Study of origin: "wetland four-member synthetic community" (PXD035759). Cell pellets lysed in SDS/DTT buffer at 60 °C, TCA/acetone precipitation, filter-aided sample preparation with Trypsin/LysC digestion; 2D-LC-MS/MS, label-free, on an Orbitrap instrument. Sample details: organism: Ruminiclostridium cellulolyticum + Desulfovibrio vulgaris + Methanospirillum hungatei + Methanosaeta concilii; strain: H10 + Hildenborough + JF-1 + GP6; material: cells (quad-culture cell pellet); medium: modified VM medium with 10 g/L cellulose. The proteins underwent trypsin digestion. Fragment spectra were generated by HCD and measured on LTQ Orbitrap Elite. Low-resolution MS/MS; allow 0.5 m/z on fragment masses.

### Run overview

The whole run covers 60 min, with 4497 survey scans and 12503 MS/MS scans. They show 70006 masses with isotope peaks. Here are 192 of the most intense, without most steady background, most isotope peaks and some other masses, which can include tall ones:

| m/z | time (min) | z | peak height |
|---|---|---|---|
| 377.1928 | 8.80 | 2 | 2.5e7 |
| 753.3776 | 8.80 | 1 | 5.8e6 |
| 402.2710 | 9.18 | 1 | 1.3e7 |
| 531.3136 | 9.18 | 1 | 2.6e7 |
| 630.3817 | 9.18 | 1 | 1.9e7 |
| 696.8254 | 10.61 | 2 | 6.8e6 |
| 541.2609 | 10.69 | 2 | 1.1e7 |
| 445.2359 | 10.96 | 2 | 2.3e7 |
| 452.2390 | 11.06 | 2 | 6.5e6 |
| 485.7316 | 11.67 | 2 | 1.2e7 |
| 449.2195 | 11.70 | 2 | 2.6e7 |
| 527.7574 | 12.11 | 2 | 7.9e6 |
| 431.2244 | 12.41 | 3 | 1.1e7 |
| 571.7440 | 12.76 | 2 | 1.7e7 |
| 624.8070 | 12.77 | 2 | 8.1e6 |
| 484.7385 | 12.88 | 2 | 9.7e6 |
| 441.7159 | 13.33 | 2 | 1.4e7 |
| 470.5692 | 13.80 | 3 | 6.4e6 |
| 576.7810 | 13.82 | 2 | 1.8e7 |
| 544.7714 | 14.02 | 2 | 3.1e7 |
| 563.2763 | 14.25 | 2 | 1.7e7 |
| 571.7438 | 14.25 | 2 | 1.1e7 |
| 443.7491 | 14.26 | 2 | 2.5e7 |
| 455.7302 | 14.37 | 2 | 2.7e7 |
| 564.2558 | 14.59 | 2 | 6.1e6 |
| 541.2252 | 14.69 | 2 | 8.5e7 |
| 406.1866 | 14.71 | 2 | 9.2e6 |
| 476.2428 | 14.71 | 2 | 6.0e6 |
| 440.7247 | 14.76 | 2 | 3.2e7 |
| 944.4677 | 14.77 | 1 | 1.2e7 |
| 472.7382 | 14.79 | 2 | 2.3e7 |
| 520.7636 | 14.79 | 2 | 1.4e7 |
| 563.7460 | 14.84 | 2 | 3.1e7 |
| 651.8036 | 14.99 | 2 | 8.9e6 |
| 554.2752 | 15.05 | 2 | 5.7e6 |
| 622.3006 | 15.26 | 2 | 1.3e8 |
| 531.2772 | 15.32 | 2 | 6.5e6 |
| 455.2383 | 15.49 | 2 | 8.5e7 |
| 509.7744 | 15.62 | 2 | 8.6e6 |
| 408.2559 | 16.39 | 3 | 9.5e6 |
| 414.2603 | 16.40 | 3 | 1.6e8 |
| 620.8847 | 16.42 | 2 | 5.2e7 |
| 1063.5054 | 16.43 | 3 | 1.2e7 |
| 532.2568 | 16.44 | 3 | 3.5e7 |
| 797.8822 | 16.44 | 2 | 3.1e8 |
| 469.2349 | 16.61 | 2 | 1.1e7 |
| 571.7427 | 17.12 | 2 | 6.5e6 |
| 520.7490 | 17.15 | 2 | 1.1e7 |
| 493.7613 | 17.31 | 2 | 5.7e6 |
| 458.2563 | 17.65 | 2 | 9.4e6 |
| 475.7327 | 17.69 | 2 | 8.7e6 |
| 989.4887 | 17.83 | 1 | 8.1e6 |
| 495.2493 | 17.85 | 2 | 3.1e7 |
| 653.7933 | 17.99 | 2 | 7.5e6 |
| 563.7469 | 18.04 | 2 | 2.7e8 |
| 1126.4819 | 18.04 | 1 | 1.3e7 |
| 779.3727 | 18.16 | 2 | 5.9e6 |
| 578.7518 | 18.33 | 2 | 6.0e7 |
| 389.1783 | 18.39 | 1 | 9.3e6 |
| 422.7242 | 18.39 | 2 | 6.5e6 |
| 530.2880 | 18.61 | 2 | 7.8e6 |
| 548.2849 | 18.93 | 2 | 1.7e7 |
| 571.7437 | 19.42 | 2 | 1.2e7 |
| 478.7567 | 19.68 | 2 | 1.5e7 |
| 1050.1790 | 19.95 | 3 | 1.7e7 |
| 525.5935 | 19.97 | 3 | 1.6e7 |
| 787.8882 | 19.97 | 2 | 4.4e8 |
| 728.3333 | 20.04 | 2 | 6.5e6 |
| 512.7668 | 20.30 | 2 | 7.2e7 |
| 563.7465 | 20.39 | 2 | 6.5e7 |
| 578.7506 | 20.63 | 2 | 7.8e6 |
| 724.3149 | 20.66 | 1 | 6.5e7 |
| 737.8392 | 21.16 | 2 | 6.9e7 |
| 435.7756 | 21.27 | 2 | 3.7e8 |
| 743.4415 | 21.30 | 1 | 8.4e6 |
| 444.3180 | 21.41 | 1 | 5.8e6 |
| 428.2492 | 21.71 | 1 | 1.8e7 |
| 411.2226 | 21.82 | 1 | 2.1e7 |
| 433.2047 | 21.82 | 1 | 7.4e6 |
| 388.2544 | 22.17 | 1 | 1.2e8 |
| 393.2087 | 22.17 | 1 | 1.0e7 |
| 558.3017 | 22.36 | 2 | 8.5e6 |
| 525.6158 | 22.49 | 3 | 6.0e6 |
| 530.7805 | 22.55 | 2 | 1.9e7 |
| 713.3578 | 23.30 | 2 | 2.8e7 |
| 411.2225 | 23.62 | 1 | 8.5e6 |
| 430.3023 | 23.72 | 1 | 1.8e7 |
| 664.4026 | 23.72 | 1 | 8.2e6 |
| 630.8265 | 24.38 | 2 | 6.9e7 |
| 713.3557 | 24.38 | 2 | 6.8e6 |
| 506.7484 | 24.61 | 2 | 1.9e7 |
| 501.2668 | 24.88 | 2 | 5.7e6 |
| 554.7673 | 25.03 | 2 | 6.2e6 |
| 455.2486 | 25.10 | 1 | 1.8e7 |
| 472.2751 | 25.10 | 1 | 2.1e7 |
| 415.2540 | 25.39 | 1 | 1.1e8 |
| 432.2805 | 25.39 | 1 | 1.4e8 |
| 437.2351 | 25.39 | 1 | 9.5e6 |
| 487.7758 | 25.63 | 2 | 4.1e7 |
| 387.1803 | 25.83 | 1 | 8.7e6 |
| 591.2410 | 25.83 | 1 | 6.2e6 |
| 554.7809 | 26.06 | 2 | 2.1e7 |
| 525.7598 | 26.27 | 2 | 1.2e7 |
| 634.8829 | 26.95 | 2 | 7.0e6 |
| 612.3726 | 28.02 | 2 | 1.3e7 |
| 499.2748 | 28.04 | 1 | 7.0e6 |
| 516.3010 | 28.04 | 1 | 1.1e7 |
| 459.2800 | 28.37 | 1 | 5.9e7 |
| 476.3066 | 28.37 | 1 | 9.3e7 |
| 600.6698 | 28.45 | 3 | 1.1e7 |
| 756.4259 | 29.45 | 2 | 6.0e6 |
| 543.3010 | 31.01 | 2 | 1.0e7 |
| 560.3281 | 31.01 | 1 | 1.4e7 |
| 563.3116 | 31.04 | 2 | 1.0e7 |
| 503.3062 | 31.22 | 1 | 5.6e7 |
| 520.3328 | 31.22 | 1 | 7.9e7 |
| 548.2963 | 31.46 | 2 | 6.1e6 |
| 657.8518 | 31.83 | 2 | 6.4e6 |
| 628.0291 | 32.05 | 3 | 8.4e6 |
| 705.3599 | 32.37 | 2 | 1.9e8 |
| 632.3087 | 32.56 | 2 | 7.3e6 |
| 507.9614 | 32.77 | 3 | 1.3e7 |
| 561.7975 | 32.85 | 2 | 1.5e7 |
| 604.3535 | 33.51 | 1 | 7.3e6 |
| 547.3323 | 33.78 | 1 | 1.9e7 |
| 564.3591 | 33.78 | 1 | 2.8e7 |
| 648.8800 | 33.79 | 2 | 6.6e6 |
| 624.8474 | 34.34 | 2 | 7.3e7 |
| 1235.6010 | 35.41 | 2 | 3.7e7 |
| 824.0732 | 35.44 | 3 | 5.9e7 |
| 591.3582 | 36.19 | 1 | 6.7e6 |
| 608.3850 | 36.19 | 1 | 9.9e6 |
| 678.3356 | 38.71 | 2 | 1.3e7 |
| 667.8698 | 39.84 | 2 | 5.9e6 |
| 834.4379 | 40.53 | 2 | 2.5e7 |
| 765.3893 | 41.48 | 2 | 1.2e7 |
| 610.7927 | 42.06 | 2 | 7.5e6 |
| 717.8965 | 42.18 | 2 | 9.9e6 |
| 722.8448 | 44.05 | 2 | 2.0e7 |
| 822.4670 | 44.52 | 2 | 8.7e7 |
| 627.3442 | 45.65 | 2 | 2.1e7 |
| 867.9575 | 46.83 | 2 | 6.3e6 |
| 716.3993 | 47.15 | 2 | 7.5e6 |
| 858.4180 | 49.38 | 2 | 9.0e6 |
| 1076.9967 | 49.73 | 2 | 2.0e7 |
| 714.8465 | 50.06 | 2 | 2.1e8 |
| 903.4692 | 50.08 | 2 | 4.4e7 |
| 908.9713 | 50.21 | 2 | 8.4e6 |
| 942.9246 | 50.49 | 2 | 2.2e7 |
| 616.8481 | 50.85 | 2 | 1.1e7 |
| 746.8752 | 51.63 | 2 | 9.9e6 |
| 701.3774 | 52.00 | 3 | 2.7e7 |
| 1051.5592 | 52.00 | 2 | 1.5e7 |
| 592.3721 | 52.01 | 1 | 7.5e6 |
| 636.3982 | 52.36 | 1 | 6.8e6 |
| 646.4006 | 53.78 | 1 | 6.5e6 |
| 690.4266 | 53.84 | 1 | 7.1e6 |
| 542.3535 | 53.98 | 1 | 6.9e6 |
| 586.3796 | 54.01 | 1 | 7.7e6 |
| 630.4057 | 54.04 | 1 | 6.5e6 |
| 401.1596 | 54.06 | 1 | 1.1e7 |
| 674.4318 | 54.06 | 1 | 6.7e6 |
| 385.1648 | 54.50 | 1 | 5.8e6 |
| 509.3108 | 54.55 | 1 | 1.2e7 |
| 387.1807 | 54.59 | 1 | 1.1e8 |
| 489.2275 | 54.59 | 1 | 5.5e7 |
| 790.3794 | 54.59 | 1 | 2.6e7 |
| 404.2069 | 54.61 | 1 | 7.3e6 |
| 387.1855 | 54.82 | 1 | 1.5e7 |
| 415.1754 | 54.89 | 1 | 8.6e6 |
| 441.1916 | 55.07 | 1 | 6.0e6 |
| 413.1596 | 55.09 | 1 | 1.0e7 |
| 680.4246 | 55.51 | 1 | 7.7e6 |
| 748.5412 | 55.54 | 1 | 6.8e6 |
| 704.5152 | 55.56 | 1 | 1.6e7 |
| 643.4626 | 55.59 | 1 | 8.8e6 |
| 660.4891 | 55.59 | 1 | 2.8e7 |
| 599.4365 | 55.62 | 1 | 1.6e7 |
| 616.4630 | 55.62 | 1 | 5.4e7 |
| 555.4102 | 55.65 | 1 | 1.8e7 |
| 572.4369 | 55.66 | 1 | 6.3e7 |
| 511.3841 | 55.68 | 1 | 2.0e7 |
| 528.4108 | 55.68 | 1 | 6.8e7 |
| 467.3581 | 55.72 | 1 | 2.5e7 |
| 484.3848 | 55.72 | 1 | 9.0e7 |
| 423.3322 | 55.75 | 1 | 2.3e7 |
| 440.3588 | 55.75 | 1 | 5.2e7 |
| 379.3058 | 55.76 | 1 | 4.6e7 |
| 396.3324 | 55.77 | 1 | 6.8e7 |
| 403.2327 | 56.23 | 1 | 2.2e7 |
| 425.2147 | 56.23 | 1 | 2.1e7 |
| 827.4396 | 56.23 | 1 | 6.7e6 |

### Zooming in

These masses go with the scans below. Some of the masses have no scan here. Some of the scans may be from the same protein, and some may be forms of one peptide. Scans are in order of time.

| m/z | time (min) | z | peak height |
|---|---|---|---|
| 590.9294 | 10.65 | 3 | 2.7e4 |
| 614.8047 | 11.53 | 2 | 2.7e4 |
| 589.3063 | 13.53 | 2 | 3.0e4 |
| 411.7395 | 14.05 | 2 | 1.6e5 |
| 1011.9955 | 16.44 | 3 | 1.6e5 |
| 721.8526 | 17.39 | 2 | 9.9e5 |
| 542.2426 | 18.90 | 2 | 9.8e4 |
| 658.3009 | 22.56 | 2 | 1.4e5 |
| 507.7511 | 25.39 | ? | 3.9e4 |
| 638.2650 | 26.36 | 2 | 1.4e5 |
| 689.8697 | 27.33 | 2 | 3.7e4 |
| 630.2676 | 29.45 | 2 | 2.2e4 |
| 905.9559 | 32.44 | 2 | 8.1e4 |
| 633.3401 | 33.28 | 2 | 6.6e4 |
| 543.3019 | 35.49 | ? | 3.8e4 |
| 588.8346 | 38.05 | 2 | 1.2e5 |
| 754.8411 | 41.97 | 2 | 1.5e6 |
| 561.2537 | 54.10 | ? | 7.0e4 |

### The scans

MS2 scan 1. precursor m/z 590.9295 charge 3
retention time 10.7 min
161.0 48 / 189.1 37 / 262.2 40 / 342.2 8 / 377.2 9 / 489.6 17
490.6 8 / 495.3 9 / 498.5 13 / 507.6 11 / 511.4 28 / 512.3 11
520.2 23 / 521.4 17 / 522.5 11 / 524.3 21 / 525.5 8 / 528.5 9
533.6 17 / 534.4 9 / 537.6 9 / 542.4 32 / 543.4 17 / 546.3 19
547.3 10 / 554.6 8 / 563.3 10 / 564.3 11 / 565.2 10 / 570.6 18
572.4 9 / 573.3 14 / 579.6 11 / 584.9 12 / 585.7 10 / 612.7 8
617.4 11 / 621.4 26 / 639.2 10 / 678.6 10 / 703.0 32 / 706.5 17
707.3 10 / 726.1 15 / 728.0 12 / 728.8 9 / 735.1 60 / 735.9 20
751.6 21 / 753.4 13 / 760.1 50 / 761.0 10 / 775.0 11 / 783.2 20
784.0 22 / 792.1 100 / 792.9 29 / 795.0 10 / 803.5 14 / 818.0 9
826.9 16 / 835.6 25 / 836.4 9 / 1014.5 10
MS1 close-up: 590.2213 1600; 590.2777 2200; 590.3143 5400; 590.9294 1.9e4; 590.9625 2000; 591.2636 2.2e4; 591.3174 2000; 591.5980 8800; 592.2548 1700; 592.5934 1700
Fragment assignments: 262.2 is y2 +SR; 377.2 is y3 +D; 524.3 is y4 +M[Oxidation]; 639.2 is y5 +D; 753.4 is y6 +N; 1014.5 is y8 +NM[Oxidation]; 507.6 is y8 2+; 621.4 is y10 2+ +KV; 706.5 is y12 2+ +GI; 735.1 is y13 2+ +G; 792.1 is y14 2+ +N; 528.5 is y14 3+; 835.6 is y15 2+ +S; 189.1 is b2 +TS; 342.2 is b4-H2O; 161.0 is a2; 525.5 is y4 isotope
Proposed sequence: TSNGGIKVNM[Oxidation]NDM[Oxidation]DSR
Assignment confidence: confident, 99%
Source protein: Uncharacterized protein (Ccel_0254, B8I561)

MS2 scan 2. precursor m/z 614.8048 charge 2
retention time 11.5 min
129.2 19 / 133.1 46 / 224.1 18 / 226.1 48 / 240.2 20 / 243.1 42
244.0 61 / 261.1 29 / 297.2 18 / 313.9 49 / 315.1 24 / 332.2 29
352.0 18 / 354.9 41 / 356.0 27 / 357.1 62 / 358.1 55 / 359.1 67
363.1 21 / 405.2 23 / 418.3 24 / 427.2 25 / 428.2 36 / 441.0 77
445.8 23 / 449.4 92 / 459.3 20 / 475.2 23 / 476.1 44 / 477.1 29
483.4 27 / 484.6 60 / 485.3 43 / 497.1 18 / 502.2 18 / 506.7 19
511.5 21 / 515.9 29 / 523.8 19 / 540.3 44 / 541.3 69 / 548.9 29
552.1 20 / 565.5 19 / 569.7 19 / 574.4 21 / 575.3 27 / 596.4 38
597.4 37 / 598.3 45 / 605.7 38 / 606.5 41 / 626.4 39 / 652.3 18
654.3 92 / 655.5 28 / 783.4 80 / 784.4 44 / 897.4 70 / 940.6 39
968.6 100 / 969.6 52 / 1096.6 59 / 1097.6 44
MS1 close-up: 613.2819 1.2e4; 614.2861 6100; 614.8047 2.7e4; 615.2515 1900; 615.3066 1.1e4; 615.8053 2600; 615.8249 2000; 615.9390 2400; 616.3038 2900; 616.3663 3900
Fragment assignments: 133.1 is y1 +N; 261.1 is y2 +Q; 332.2 is y3 +A; 575.3 is y5 +EN; 427.2 is b4; 541.3 is b5 +N; 654.3 is b6 +I; 783.4 is b7 +E; 897.4 is b8 +N; 449.4 is b8 2+; 968.6 is b9 +A; 1096.6 is b10 +Q; 243.1 is y2-H2O; 428.2 is y4-H2O; 548.9 is b10 2+ or y10-H2O 2+; 605.7 is precursor-H2O 2+; 655.5 is b6 isotope; 784.4 is b7 isotope; 969.6 is b9 isotope; 1097.6 is b10 isotope
Proposed sequence: NGRVNIENAQN
Assignment confidence: confident, 99%
Source protein: Uncharacterized protein (Ccel_0254, B8I561)

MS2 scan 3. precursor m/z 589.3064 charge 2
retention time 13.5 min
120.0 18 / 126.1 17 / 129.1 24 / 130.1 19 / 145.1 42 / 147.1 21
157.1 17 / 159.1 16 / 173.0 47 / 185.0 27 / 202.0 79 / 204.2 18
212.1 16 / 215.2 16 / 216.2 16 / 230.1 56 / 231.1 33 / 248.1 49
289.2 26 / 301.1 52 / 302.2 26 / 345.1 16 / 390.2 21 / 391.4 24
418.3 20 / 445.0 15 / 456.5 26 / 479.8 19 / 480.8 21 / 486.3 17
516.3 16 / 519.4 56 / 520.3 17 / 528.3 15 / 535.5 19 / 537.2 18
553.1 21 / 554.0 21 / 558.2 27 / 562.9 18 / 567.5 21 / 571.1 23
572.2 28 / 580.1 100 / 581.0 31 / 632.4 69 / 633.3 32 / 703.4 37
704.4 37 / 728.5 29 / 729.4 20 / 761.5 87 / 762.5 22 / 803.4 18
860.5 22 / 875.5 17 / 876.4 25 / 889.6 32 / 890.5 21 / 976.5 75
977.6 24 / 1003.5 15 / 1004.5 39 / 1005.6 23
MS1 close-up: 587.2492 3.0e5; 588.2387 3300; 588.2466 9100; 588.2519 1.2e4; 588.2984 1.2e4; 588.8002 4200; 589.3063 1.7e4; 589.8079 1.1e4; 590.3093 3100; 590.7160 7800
Fragment assignments: 147.1 is y1 +K; 248.1 is y2 +T; 418.3 is y4 +AV; 519.4 is y5 +T; 632.4 is y6 +I; 761.5 is y7 +E; 889.6 is y8 +Q; 976.5 is y9 +S; 202.0 is b2 +SN; 289.2 is b3 +S; 129.1 is y1-H2O; 185.0 is b2-NH3; 803.4 is a8; 1003.5 is a10; 580.1 is precursor-H2O 2+; 520.3 is y5 isotope; 633.3 is y6 isotope; 762.5 is y7 isotope; 890.5 is y8 isotope; 977.6 is y9 isotope
Proposed sequence: SNSQEITAVTK
Assignment confidence: confident, 99%
Source protein: Uncharacterized protein (Ccel_0254, B8I561)

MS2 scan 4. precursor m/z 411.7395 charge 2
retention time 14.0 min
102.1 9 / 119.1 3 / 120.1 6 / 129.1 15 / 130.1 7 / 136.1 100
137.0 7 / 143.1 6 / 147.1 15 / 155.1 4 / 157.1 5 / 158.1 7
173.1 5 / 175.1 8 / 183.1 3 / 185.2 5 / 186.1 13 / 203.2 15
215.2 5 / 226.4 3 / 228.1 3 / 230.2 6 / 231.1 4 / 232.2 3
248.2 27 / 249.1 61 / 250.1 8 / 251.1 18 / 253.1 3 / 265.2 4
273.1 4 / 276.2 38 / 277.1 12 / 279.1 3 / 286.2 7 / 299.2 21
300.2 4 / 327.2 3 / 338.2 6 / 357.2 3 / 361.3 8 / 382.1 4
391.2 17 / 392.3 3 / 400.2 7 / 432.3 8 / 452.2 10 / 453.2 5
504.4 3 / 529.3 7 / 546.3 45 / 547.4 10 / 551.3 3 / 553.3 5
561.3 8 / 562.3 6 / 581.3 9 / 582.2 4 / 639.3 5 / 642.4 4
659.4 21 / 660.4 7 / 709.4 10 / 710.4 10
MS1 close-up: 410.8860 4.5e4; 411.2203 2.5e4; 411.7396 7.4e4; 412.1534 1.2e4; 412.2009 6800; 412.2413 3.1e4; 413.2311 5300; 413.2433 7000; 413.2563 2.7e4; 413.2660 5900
Fragment assignments: 147.1 is y1 +K; 248.2 is y2 +T; 361.3 is y3 +I; 432.3 is y4 +A; 546.3 is y5 +N; 659.4 is y6 +I; 277.1 is b2 +YI; 391.2 is b3 +N; 129.1 is y1-H2O; 230.2 is y2-H2O; 529.3 is y5-NH3; 642.4 is y6-NH3; 249.1 is a2; 392.3 is b3 isotope; 547.4 is y5 isotope; 660.4 is y6 isotope
Proposed sequence: YINAITK
Assignment confidence: confident, 99%
Source protein: Uncharacterized protein (Ccel_0254, B8I561)

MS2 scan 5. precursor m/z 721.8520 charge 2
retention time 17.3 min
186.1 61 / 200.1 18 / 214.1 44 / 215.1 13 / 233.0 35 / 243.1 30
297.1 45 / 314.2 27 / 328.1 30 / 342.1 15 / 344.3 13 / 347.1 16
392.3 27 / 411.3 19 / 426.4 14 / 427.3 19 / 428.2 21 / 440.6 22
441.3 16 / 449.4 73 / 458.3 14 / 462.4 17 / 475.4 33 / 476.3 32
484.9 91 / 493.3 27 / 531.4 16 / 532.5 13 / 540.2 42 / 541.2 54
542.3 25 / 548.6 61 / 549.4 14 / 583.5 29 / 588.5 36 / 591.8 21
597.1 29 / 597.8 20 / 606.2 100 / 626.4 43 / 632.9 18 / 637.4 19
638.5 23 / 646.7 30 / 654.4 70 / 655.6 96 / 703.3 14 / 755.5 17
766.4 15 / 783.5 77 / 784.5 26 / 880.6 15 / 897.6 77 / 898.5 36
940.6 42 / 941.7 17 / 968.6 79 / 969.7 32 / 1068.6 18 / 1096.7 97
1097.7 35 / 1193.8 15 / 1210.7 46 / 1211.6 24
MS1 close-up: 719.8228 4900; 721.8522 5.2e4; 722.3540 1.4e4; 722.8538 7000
Compared with scan 2, the neutral mass is about 214.09 Da heavier. Recurring here: that scan's b4, b5, b6, b7, b8, b8 2+, b9 and b10. Shifted by that mass: that scan's y1 to 347.1 (y3 here), y2 to 475.4 (y4 here).
Fragment assignments: 233.0 is y2 +VD; 347.1 is y3 +N; 475.4 is y4 +Q; 328.1 is b3 +NGR; 427.3 is b4 +V; 541.2 is b5 +N; 654.4 is b6 +I; 783.5 is b7 +E; 392.3 is b7 2+; 897.6 is b8 +N; 449.4 is b8 2+; 968.6 is b9 +A; 484.9 is b9 2+; 1096.7 is b10 +Q; 1210.7 is b11 +N; 655.6 is b12 2+ +V; 458.3 is y4-NH3; 637.4 is b6-NH3; 766.4 is b7-NH3; 880.6 is b8-NH3; 755.5 is a7; 1068.6 is a10; 542.3 is b5 isotope; 784.5 is b7 isotope; 898.5 is b8 isotope; 969.7 is b9 isotope; 1097.7 is b10 isotope; 1211.6 is b11 isotope
Proposed sequence: NGRVNIENAQNVD
Assignment confidence: confident, 99%
Source protein: Uncharacterized protein (Ccel_0254, B8I561)

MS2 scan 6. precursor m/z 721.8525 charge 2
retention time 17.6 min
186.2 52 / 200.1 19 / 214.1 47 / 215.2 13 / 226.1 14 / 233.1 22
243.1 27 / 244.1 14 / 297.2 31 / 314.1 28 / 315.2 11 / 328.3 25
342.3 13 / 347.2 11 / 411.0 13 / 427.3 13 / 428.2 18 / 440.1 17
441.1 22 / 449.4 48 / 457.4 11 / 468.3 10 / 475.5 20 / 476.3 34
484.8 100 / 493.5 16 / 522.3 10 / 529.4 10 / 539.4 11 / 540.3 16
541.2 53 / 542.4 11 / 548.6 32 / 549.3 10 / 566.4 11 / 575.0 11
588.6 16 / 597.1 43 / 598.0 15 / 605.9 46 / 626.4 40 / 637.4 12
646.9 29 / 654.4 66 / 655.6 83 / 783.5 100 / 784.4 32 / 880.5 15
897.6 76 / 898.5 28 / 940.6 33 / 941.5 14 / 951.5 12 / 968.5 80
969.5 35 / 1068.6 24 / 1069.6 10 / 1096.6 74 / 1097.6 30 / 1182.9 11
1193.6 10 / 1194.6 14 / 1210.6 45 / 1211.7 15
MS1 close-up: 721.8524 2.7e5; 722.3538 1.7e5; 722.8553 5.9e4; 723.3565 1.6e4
Same precursor as scan 5 and at about the same time. Shared peaks include that scan's b8 2+, b9, b9 2+, b10, b11, b12 2+, y2 and y3.
Fragment assignments: 233.1 is y2 +VD; 347.2 is y3 +N; 328.3 is b3 +NGR; 427.3 is b4 +V; 541.2 is b5 +N; 654.4 is b6 +I; 783.5 is b7 +E; 897.6 is b8 +N; 449.4 is b8 2+; 968.5 is b9 +A; 484.8 is b9 2+; 1096.6 is b10 +Q; 1210.6 is b11 +N; 605.9 is b11 2+; 655.6 is b12 2+ +V; 637.4 is b6-NH3; 880.5 is b8-NH3; 951.5 is b9-NH3; 1193.6 is b11-NH3; 1068.6 is a10; 542.4 is b5 isotope; 784.4 is b7 isotope; 898.5 is b8 isotope; 969.5 is b9 isotope; 1097.6 is b10 isotope; 1211.7 is b11 isotope
Proposed sequence: NGRVNIENAQNVD
Assignment confidence: confident, 99%
Source protein: Uncharacterized protein (Ccel_0254, B8I561)

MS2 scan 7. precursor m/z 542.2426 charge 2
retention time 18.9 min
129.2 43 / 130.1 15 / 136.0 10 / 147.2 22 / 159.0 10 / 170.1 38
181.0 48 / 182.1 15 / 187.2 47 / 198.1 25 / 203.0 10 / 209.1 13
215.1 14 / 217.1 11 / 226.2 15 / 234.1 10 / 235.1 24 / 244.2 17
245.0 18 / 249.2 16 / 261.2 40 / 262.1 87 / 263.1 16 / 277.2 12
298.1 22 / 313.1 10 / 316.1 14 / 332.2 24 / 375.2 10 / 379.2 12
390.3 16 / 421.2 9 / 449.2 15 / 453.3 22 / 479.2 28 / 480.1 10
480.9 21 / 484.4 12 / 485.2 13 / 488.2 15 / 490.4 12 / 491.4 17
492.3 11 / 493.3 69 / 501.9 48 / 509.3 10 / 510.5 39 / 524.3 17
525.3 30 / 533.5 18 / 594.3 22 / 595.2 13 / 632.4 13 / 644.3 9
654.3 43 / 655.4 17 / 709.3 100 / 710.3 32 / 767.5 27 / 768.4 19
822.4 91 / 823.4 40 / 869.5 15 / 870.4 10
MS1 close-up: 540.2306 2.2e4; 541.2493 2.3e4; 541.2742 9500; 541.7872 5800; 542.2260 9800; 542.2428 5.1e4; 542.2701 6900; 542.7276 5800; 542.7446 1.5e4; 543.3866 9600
Fragment assignments: 147.2 is y1 +K; 261.2 is y2 +N; 332.2 is y3 +A; 479.2 is y4 +F; 594.3 is y5 +D; 709.3 is y6 +D; 822.4 is y7 +I; 262.1 is b2 +NM[Oxidation]; 375.2 is b3 +I; 490.4 is b4 +D; 129.2 is y1-H2O; 245.0 is b2-NH3; 234.1 is a2; 244.2 is y2-NH3 or b2-H2O; 533.5 is precursor-H2O 2+; 480.1 is y4 isotope; 710.3 is y6 isotope
Proposed sequence: NM[Oxidation]IDDFANK
Assignment confidence: confident, 99%
Source protein: Uncharacterized protein (Ccel_0254, B8I561)

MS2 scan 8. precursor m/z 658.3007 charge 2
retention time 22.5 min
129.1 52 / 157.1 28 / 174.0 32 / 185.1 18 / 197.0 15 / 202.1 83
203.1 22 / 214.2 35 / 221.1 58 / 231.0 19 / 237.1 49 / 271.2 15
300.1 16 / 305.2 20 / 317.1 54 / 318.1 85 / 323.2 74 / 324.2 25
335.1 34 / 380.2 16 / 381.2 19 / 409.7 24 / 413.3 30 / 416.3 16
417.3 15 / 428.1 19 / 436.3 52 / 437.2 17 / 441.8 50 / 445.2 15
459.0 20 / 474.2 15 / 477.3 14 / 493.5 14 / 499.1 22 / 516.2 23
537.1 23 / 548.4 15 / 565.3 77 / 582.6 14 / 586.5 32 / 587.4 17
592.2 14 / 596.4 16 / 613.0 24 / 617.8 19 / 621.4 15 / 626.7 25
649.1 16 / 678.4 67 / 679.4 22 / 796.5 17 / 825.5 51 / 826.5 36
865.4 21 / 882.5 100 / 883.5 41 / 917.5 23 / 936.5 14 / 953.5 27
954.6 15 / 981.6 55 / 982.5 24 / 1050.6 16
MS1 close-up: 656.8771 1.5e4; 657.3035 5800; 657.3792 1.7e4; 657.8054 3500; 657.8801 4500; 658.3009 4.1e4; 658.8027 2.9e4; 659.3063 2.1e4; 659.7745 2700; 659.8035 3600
Fragment assignments: 221.1 is y2 +SD; 335.1 is y3 +N; 323.2 is b3 +NAH; 436.3 is b4 +I; 565.3 is b5 +E; 678.4 is b6 +L; 825.5 is b7 +M[Oxidation]; 882.5 is b8 +G; 441.8 is b8 2+; 981.6 is b9 +V; 474.2 is y5-NH3; 305.2 is b3-H2O; 865.4 is b8-NH3; 953.5 is a9; 548.4 is b10 2+ or b5-NH3; 437.2 is b4 isotope; 679.4 is b6 isotope; 883.5 is b8 isotope; 982.5 is b9 isotope
Proposed sequence: NAHIELM[Oxidation]GVNSD
Assignment confidence: confident, 99%
Source protein: Uncharacterized protein (Ccel_0254, B8I561)

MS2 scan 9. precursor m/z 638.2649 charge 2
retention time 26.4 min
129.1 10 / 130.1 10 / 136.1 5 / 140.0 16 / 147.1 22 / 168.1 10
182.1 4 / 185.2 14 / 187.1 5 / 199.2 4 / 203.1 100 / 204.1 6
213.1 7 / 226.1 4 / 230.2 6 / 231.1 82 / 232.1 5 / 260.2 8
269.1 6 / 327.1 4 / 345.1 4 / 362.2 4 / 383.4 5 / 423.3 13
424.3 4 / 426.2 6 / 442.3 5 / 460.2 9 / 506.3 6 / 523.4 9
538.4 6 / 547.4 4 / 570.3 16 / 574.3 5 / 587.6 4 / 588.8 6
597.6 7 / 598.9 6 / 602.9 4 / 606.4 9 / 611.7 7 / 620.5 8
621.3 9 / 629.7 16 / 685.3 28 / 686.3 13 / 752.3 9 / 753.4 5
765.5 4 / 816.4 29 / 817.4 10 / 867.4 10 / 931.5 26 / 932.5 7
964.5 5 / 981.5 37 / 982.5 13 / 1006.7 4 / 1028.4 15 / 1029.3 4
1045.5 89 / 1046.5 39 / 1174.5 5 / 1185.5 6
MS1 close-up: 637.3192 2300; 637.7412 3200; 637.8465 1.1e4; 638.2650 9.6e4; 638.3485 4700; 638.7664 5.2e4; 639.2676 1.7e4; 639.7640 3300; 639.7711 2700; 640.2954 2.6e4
Fragment assignments: 147.1 is y1 +K; 260.2 is y2 +L; 423.3 is y3 +Y; 570.3 is y4 +M[Oxidation]; 685.3 is y5 +D; 816.4 is y6 +M; 931.5 is y7 +D; 1045.5 is y8 +N; 523.4 is y8 2+; 1174.5 is y9 +E; 231.1 is b2 +TE; 345.1 is b3 +N; 460.2 is b4 +D; 129.1 is y1-H2O; 130.1 is y1-NH3; 1028.4 is y8-NH3; 213.1 is b2-H2O; 327.1 is b3-H2O; 442.3 is b4-H2O; 574.3 is b5-NH3; 203.1 is a2; 136.1 is Y immonium; 424.3 is y3 isotope; 686.3 is y5 isotope; 817.4 is y6 isotope; 932.5 is y7 isotope; 1029.3 is y8-NH3 isotope; 1046.5 is y8 isotope
Proposed sequence: TENDMDM[Oxidation]YLK
Assignment confidence: confident, 99%
Source protein: Uncharacterized protein (Ccel_0254, B8I561)

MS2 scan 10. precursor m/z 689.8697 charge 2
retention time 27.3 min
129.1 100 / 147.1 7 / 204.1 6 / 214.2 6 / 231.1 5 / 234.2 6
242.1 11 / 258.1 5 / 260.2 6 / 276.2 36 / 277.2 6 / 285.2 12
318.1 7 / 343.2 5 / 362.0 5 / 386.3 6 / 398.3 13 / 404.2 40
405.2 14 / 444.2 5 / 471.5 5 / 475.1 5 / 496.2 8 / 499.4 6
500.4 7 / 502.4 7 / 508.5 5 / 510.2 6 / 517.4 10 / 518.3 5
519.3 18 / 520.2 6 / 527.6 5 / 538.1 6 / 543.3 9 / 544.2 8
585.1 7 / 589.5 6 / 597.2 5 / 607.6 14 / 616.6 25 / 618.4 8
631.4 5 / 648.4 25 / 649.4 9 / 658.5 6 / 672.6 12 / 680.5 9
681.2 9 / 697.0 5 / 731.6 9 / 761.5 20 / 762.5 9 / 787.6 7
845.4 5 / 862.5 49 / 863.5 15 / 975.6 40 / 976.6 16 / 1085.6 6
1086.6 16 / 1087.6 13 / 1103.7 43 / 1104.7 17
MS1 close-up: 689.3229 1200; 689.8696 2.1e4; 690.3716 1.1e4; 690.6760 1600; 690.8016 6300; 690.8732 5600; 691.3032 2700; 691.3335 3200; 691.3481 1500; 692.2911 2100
Fragment assignments: 147.1 is y1 +K; 204.1 is y2 +G; 318.1 is y3 +N; 519.3 is y5 +NS; 648.4 is y6 +E; 761.5 is y7 +I; 862.5 is y8 +T; 975.6 is y9 +I; 1103.7 is y10 +Q; 616.6 is y11 2+ +K; 276.2 is b2 +FK; 404.2 is b3 +Q; 517.4 is b4 +I; 618.4 is b5 +T; 731.6 is b6 +I; 129.1 is y1-H2O; 502.4 is y5-NH3; 631.4 is y6-NH3; 845.4 is y8-NH3; 1085.6 is y10-H2O; 1086.6 is y10-NH3; 607.6 is y11-H2O 2+; 258.1 is b2-H2O; 386.3 is b3-H2O; 499.4 is b4-H2O; 500.4 is b4-NH3; 681.2 is precursor-H2O 2+; 520.2 is y5 isotope; 649.4 is y6 isotope; 762.5 is y7 isotope; 863.5 is y8 isotope; 976.6 is y9 isotope; 1087.6 is y10-NH3 isotope; 1104.7 is y10 isotope
Proposed sequence: FKQITIENSNGK
Assignment confidence: confident, 99%
Source protein: Uncharacterized protein (Ccel_0254, B8I561)

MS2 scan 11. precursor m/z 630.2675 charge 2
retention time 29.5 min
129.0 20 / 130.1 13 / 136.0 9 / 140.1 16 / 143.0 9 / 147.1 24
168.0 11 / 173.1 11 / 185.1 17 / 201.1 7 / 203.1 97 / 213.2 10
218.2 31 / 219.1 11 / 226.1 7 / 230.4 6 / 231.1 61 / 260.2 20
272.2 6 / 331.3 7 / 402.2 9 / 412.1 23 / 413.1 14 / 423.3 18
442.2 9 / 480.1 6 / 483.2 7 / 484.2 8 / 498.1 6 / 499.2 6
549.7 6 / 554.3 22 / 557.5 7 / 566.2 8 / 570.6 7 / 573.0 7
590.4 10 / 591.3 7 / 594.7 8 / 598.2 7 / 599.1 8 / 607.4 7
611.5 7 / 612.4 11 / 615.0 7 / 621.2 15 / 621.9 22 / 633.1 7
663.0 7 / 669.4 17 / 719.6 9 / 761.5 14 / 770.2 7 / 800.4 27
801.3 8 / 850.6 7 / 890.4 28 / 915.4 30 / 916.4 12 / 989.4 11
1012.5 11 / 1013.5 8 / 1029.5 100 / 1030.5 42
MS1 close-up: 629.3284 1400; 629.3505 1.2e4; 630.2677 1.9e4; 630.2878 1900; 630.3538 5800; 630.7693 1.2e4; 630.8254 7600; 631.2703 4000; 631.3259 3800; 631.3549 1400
Against scan 9, this peptide measures about 15.99 Da lighter. Shared peaks include scan 9's b2, y1, y2 and y3. Shifted by that mass: scan 9's y4 to 554.3, y5 to 669.4, y6 to 800.4, y7 to 915.4, y8 to 1029.5.
Fragment assignments: 147.1 is y1 +K; 260.2 is y2 +L; 423.3 is y3 +Y; 554.3 is y4 +M; 669.4 is y5 +D; 800.4 is y6 +M; 915.4 is y7 +D; 1029.5 is y8 +N; 231.1 is b2 +TE; 591.3 is b5 +NDM; 129.0 is y1-H2O; 213.2 is b2-H2O; 442.2 is b4-H2O; 203.1 is a2; 621.2 is precursor-H2O 2+; 136.0 is Y immonium; 801.3 is y6 isotope; 916.4 is y7 isotope; 1030.5 is y8 isotope
Proposed sequence: TENDMDMYLK
Assignment confidence: confident, 99%
Source protein: Uncharacterized protein (Ccel_0254, B8I561)

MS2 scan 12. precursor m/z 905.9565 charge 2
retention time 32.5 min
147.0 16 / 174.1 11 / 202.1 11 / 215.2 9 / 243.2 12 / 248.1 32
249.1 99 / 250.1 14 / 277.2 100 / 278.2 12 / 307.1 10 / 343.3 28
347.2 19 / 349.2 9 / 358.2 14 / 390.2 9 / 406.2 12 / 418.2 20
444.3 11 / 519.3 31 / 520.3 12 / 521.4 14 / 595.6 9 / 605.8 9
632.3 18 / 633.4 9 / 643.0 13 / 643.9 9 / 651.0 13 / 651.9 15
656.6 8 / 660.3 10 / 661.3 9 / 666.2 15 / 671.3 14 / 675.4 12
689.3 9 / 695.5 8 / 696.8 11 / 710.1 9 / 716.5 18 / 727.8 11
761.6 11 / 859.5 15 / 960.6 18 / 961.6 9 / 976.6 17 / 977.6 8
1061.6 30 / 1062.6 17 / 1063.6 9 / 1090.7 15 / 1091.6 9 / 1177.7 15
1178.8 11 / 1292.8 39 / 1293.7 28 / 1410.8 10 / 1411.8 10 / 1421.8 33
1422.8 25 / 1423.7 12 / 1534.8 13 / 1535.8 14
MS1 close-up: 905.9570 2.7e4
Compared with scan 3, this peptide measures about 633.30 Da heavier. Recurring here: that scan's y1, y2, y4, y6, y7 and y9.
Fragment assignments: 147.0 is y1 +K; 248.1 is y2 +T; 347.2 is y3 +V; 418.2 is y4 +A; 632.3 is y6 +IT; 761.6 is y7 +E; 976.6 is y9 +SQ; 1090.7 is y10 +N; 1177.7 is y11 +S; 1292.8 is y12 +D; 1421.8 is y13 +E; 1534.8 is y14 +I; 277.2 is b2 +IY; 390.2 is b3 +I; 249.1 is a2; 519.3 is y5 or b4; 633.4 is y6 isotope; 977.6 is y9 isotope; 1091.6 is y10 isotope; 1178.8 is y11 isotope; 1293.7 is y12 isotope; 1422.8 is y13 isotope
Proposed sequence: IYIEDSNSQEITAVTK
Assignment confidence: confident, 99%
Source protein: Uncharacterized protein (Ccel_0254, B8I561)

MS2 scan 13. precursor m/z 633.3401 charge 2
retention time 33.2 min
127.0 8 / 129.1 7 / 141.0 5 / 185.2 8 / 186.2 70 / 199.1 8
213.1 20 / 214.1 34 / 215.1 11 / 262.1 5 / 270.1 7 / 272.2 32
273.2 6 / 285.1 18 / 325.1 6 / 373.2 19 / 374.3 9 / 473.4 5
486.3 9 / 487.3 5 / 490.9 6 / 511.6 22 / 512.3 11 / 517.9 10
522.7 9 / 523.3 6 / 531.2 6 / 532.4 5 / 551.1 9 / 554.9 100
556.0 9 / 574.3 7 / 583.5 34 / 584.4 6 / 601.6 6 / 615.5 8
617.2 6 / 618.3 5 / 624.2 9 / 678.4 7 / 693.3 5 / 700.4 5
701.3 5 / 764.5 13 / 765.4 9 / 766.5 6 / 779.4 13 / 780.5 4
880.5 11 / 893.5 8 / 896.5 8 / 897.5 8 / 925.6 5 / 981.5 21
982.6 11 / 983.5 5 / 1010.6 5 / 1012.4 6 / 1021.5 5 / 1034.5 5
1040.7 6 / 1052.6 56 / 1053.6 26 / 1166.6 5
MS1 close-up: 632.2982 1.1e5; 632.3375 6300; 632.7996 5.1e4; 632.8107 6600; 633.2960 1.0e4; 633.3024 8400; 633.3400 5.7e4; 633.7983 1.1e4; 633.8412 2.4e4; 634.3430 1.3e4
Fragment assignments: 262.1 is y2 +DK; 531.2 is y5 +GIV; 678.4 is y6 +F; 779.4 is y7 +T; 880.5 is y8 +T; 981.5 is y9 +T; 1052.6 is y10 +A; 214.1 is b2 +NV; 285.1 is b3 +A; 487.3 is b5 +TT; 129.1 is y1-H2O; 1034.5 is y10-H2O; 517.9 is y10-H2O 2+; 186.2 is a2; 764.5 is a8; 624.2 is precursor-H2O 2+; 780.5 is y7 isotope; 982.6 is y9 isotope; 1053.6 is y10 isotope
Proposed sequence: NVATTTFGIVDK
Assignment confidence: confident, 99%
Source protein: Uncharacterized protein (Ccel_0254, B8I561)

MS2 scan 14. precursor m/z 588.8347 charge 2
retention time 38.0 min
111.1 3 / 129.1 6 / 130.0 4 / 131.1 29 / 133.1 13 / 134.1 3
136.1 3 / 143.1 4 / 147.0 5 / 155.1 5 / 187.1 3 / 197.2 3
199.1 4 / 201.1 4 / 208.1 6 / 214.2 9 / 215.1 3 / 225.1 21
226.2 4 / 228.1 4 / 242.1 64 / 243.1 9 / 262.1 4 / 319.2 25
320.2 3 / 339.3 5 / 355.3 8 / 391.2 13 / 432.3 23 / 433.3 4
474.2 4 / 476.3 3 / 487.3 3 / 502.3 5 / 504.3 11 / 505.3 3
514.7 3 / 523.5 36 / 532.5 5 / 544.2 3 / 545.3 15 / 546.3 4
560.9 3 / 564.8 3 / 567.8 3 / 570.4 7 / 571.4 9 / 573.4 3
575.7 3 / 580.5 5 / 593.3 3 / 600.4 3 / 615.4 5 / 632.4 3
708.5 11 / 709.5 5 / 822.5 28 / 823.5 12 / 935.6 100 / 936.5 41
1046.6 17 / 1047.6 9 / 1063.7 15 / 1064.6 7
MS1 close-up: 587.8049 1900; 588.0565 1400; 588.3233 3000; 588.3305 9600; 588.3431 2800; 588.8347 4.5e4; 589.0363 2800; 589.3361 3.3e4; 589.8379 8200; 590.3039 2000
Fragment assignments: 147.0 is y1 +K; 262.1 is y2 +D; 319.2 is y3 +G; 432.3 is y4 +I; 545.3 is y5 +I; 708.5 is y6 +Y; 822.5 is y7 +N; 935.6 is y8 +L; 1063.7 is y9 +Q; 532.5 is y9 2+; 242.1 is b2 +IQ; 355.3 is b3 +L; 632.4 is b5 +NY; 129.1 is y1-H2O; 1046.6 is y9-NH3; 523.5 is y9-H2O 2+; 225.1 is b2-NH3; 615.4 is b5-NH3; 214.2 is a2; 136.1 is Y immonium; 433.3 is y4 isotope; 546.3 is y5 isotope; 709.5 is y6 isotope; 823.5 is y7 isotope; 936.5 is y8 isotope; 1047.6 is y9-NH3 isotope; 1064.6 is y9 isotope
Proposed sequence: IQLNYIIGDK
Assignment confidence: confident, 99%
Source protein: Uncharacterized protein (Ccel_0254, B8I561)

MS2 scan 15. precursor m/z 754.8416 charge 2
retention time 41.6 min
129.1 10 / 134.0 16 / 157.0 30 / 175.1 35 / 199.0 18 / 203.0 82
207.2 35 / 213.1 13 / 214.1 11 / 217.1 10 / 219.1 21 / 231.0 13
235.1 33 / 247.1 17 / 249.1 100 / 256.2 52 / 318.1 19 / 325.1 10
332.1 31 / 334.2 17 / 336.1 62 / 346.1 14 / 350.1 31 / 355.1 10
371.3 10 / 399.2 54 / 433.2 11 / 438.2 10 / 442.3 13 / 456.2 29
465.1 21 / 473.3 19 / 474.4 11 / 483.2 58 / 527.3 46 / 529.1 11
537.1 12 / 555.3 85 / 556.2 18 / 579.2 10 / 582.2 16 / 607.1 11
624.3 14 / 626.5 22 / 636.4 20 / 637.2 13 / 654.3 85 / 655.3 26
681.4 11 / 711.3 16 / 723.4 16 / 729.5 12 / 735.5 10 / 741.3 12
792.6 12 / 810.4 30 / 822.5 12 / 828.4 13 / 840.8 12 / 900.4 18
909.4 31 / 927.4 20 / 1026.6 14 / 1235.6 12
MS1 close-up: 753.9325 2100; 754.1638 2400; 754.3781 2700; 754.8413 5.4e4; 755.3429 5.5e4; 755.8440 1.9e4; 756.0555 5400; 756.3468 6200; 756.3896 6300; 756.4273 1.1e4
Fragment assignments: 134.0 is y1 +D; 249.1 is y2 +D; 336.1 is y3 +S; 483.2 is y4 +F; 582.2 is y5 +V; 681.4 is y6 +V; 1235.6 is y12; 175.1 is b2 +SS; 371.3 is b4 +VP; 828.4 is b9; 927.4 is b10 +V; 1026.6 is b11 +V; 318.1 is y3-H2O; 465.1 is y4-H2O; 157.0 is b2-H2O; 256.2 is b3-H2O; 654.3 is b7-H2O; 711.3 is b8-H2O; 810.4 is b9-H2O; 909.4 is b10-H2O; 655.3 is b7-H2O isotope
Proposed sequence: SSVPDGEGVVVFSDD
Assignment confidence: confident, 99%
Source protein: Uncharacterized protein (Ccel_0254, B8I561)

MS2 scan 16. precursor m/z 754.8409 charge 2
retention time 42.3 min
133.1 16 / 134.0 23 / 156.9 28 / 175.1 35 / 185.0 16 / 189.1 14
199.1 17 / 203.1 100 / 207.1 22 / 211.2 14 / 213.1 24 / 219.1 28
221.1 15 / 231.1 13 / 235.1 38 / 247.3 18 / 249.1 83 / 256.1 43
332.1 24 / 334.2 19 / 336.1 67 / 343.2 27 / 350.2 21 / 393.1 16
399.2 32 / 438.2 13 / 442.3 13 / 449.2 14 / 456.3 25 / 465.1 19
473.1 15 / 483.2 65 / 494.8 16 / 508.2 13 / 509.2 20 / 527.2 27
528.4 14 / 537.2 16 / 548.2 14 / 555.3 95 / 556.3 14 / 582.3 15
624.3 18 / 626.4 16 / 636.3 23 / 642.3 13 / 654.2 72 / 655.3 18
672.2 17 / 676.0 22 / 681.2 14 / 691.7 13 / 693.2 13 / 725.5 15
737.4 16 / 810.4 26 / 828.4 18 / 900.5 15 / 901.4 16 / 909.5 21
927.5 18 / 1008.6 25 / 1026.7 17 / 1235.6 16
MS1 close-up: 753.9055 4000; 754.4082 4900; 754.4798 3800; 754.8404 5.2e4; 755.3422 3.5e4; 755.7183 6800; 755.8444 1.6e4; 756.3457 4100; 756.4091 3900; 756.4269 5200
The same precursor as scan 15. Shared peaks include that scan's b10, y1, y2, y3, y4, y5, y6 and y12.
Fragment assignments: 134.0 is y1 +D; 249.1 is y2 +D; 336.1 is y3 +S; 483.2 is y4 +F; 582.3 is y5 +V; 681.2 is y6 +V; 1235.6 is y12; 175.1 is b2 +SS; 672.2 is b7; 828.4 is b9 +GV; 927.5 is b10 +V; 231.1 is y2-H2O; 465.1 is y4-H2O; 256.1 is b3-H2O; 654.2 is b7-H2O; 810.4 is b9-H2O; 909.5 is b10-H2O; 1008.6 is b11-H2O; 343.2 is a4; 655.3 is b7-H2O isotope
Proposed sequence: SSVPDGEGVVVFSDD
Assignment confidence: confident, 99%
Source protein: Uncharacterized protein (Ccel_0254, B8I561)

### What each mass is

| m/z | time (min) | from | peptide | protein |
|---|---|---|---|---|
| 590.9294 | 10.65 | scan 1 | TSNGGIKVNM[Oxidation]NDM[Oxidation]DSR | Uncharacterized protein (B8I561) |
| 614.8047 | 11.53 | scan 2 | NGRVNIENAQN | Uncharacterized protein (B8I561) |
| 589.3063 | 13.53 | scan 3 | SNSQEITAVTK | Uncharacterized protein (B8I561) |
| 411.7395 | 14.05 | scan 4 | YINAITK | Uncharacterized protein (B8I561) |
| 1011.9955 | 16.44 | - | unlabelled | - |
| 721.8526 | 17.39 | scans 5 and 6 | NGRVNIENAQNVD | Uncharacterized protein (B8I561) |
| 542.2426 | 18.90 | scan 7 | NM[Oxidation]IDDFANK | Uncharacterized protein (B8I561) |
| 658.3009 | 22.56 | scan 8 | NAHIELM[Oxidation]GVNSD | Uncharacterized protein (B8I561) |
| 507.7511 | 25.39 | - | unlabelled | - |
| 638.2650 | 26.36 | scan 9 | TENDMDM[Oxidation]YLK | Uncharacterized protein (B8I561) |
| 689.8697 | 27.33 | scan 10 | FKQITIENSNGK | Uncharacterized protein (B8I561) |
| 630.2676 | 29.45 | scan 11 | TENDMDMYLK | Uncharacterized protein (B8I561) |
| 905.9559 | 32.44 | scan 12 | IYIEDSNSQEITAVTK | Uncharacterized protein (B8I561) |
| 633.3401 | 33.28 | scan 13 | NVATTTFGIVDK | Uncharacterized protein (B8I561) |
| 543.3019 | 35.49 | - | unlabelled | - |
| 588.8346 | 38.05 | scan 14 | IQLNYIIGDK | Uncharacterized protein (B8I561) |
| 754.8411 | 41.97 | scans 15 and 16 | SSVPDGEGVVVFSDD | Uncharacterized protein (B8I561) |
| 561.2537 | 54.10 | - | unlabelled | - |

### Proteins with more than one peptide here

- Scans 1, 2, 3, 4, 5, 6, 7, 8, 9, 10, 11, 12, 13, 14, 15 and 16: 13 peptides of Uncharacterized protein (Ccel_0254, B8I561). These scans cover residues 81-89, 96-107, 171-185, 213-252, 263-272 and 291-336 of its 400 residues.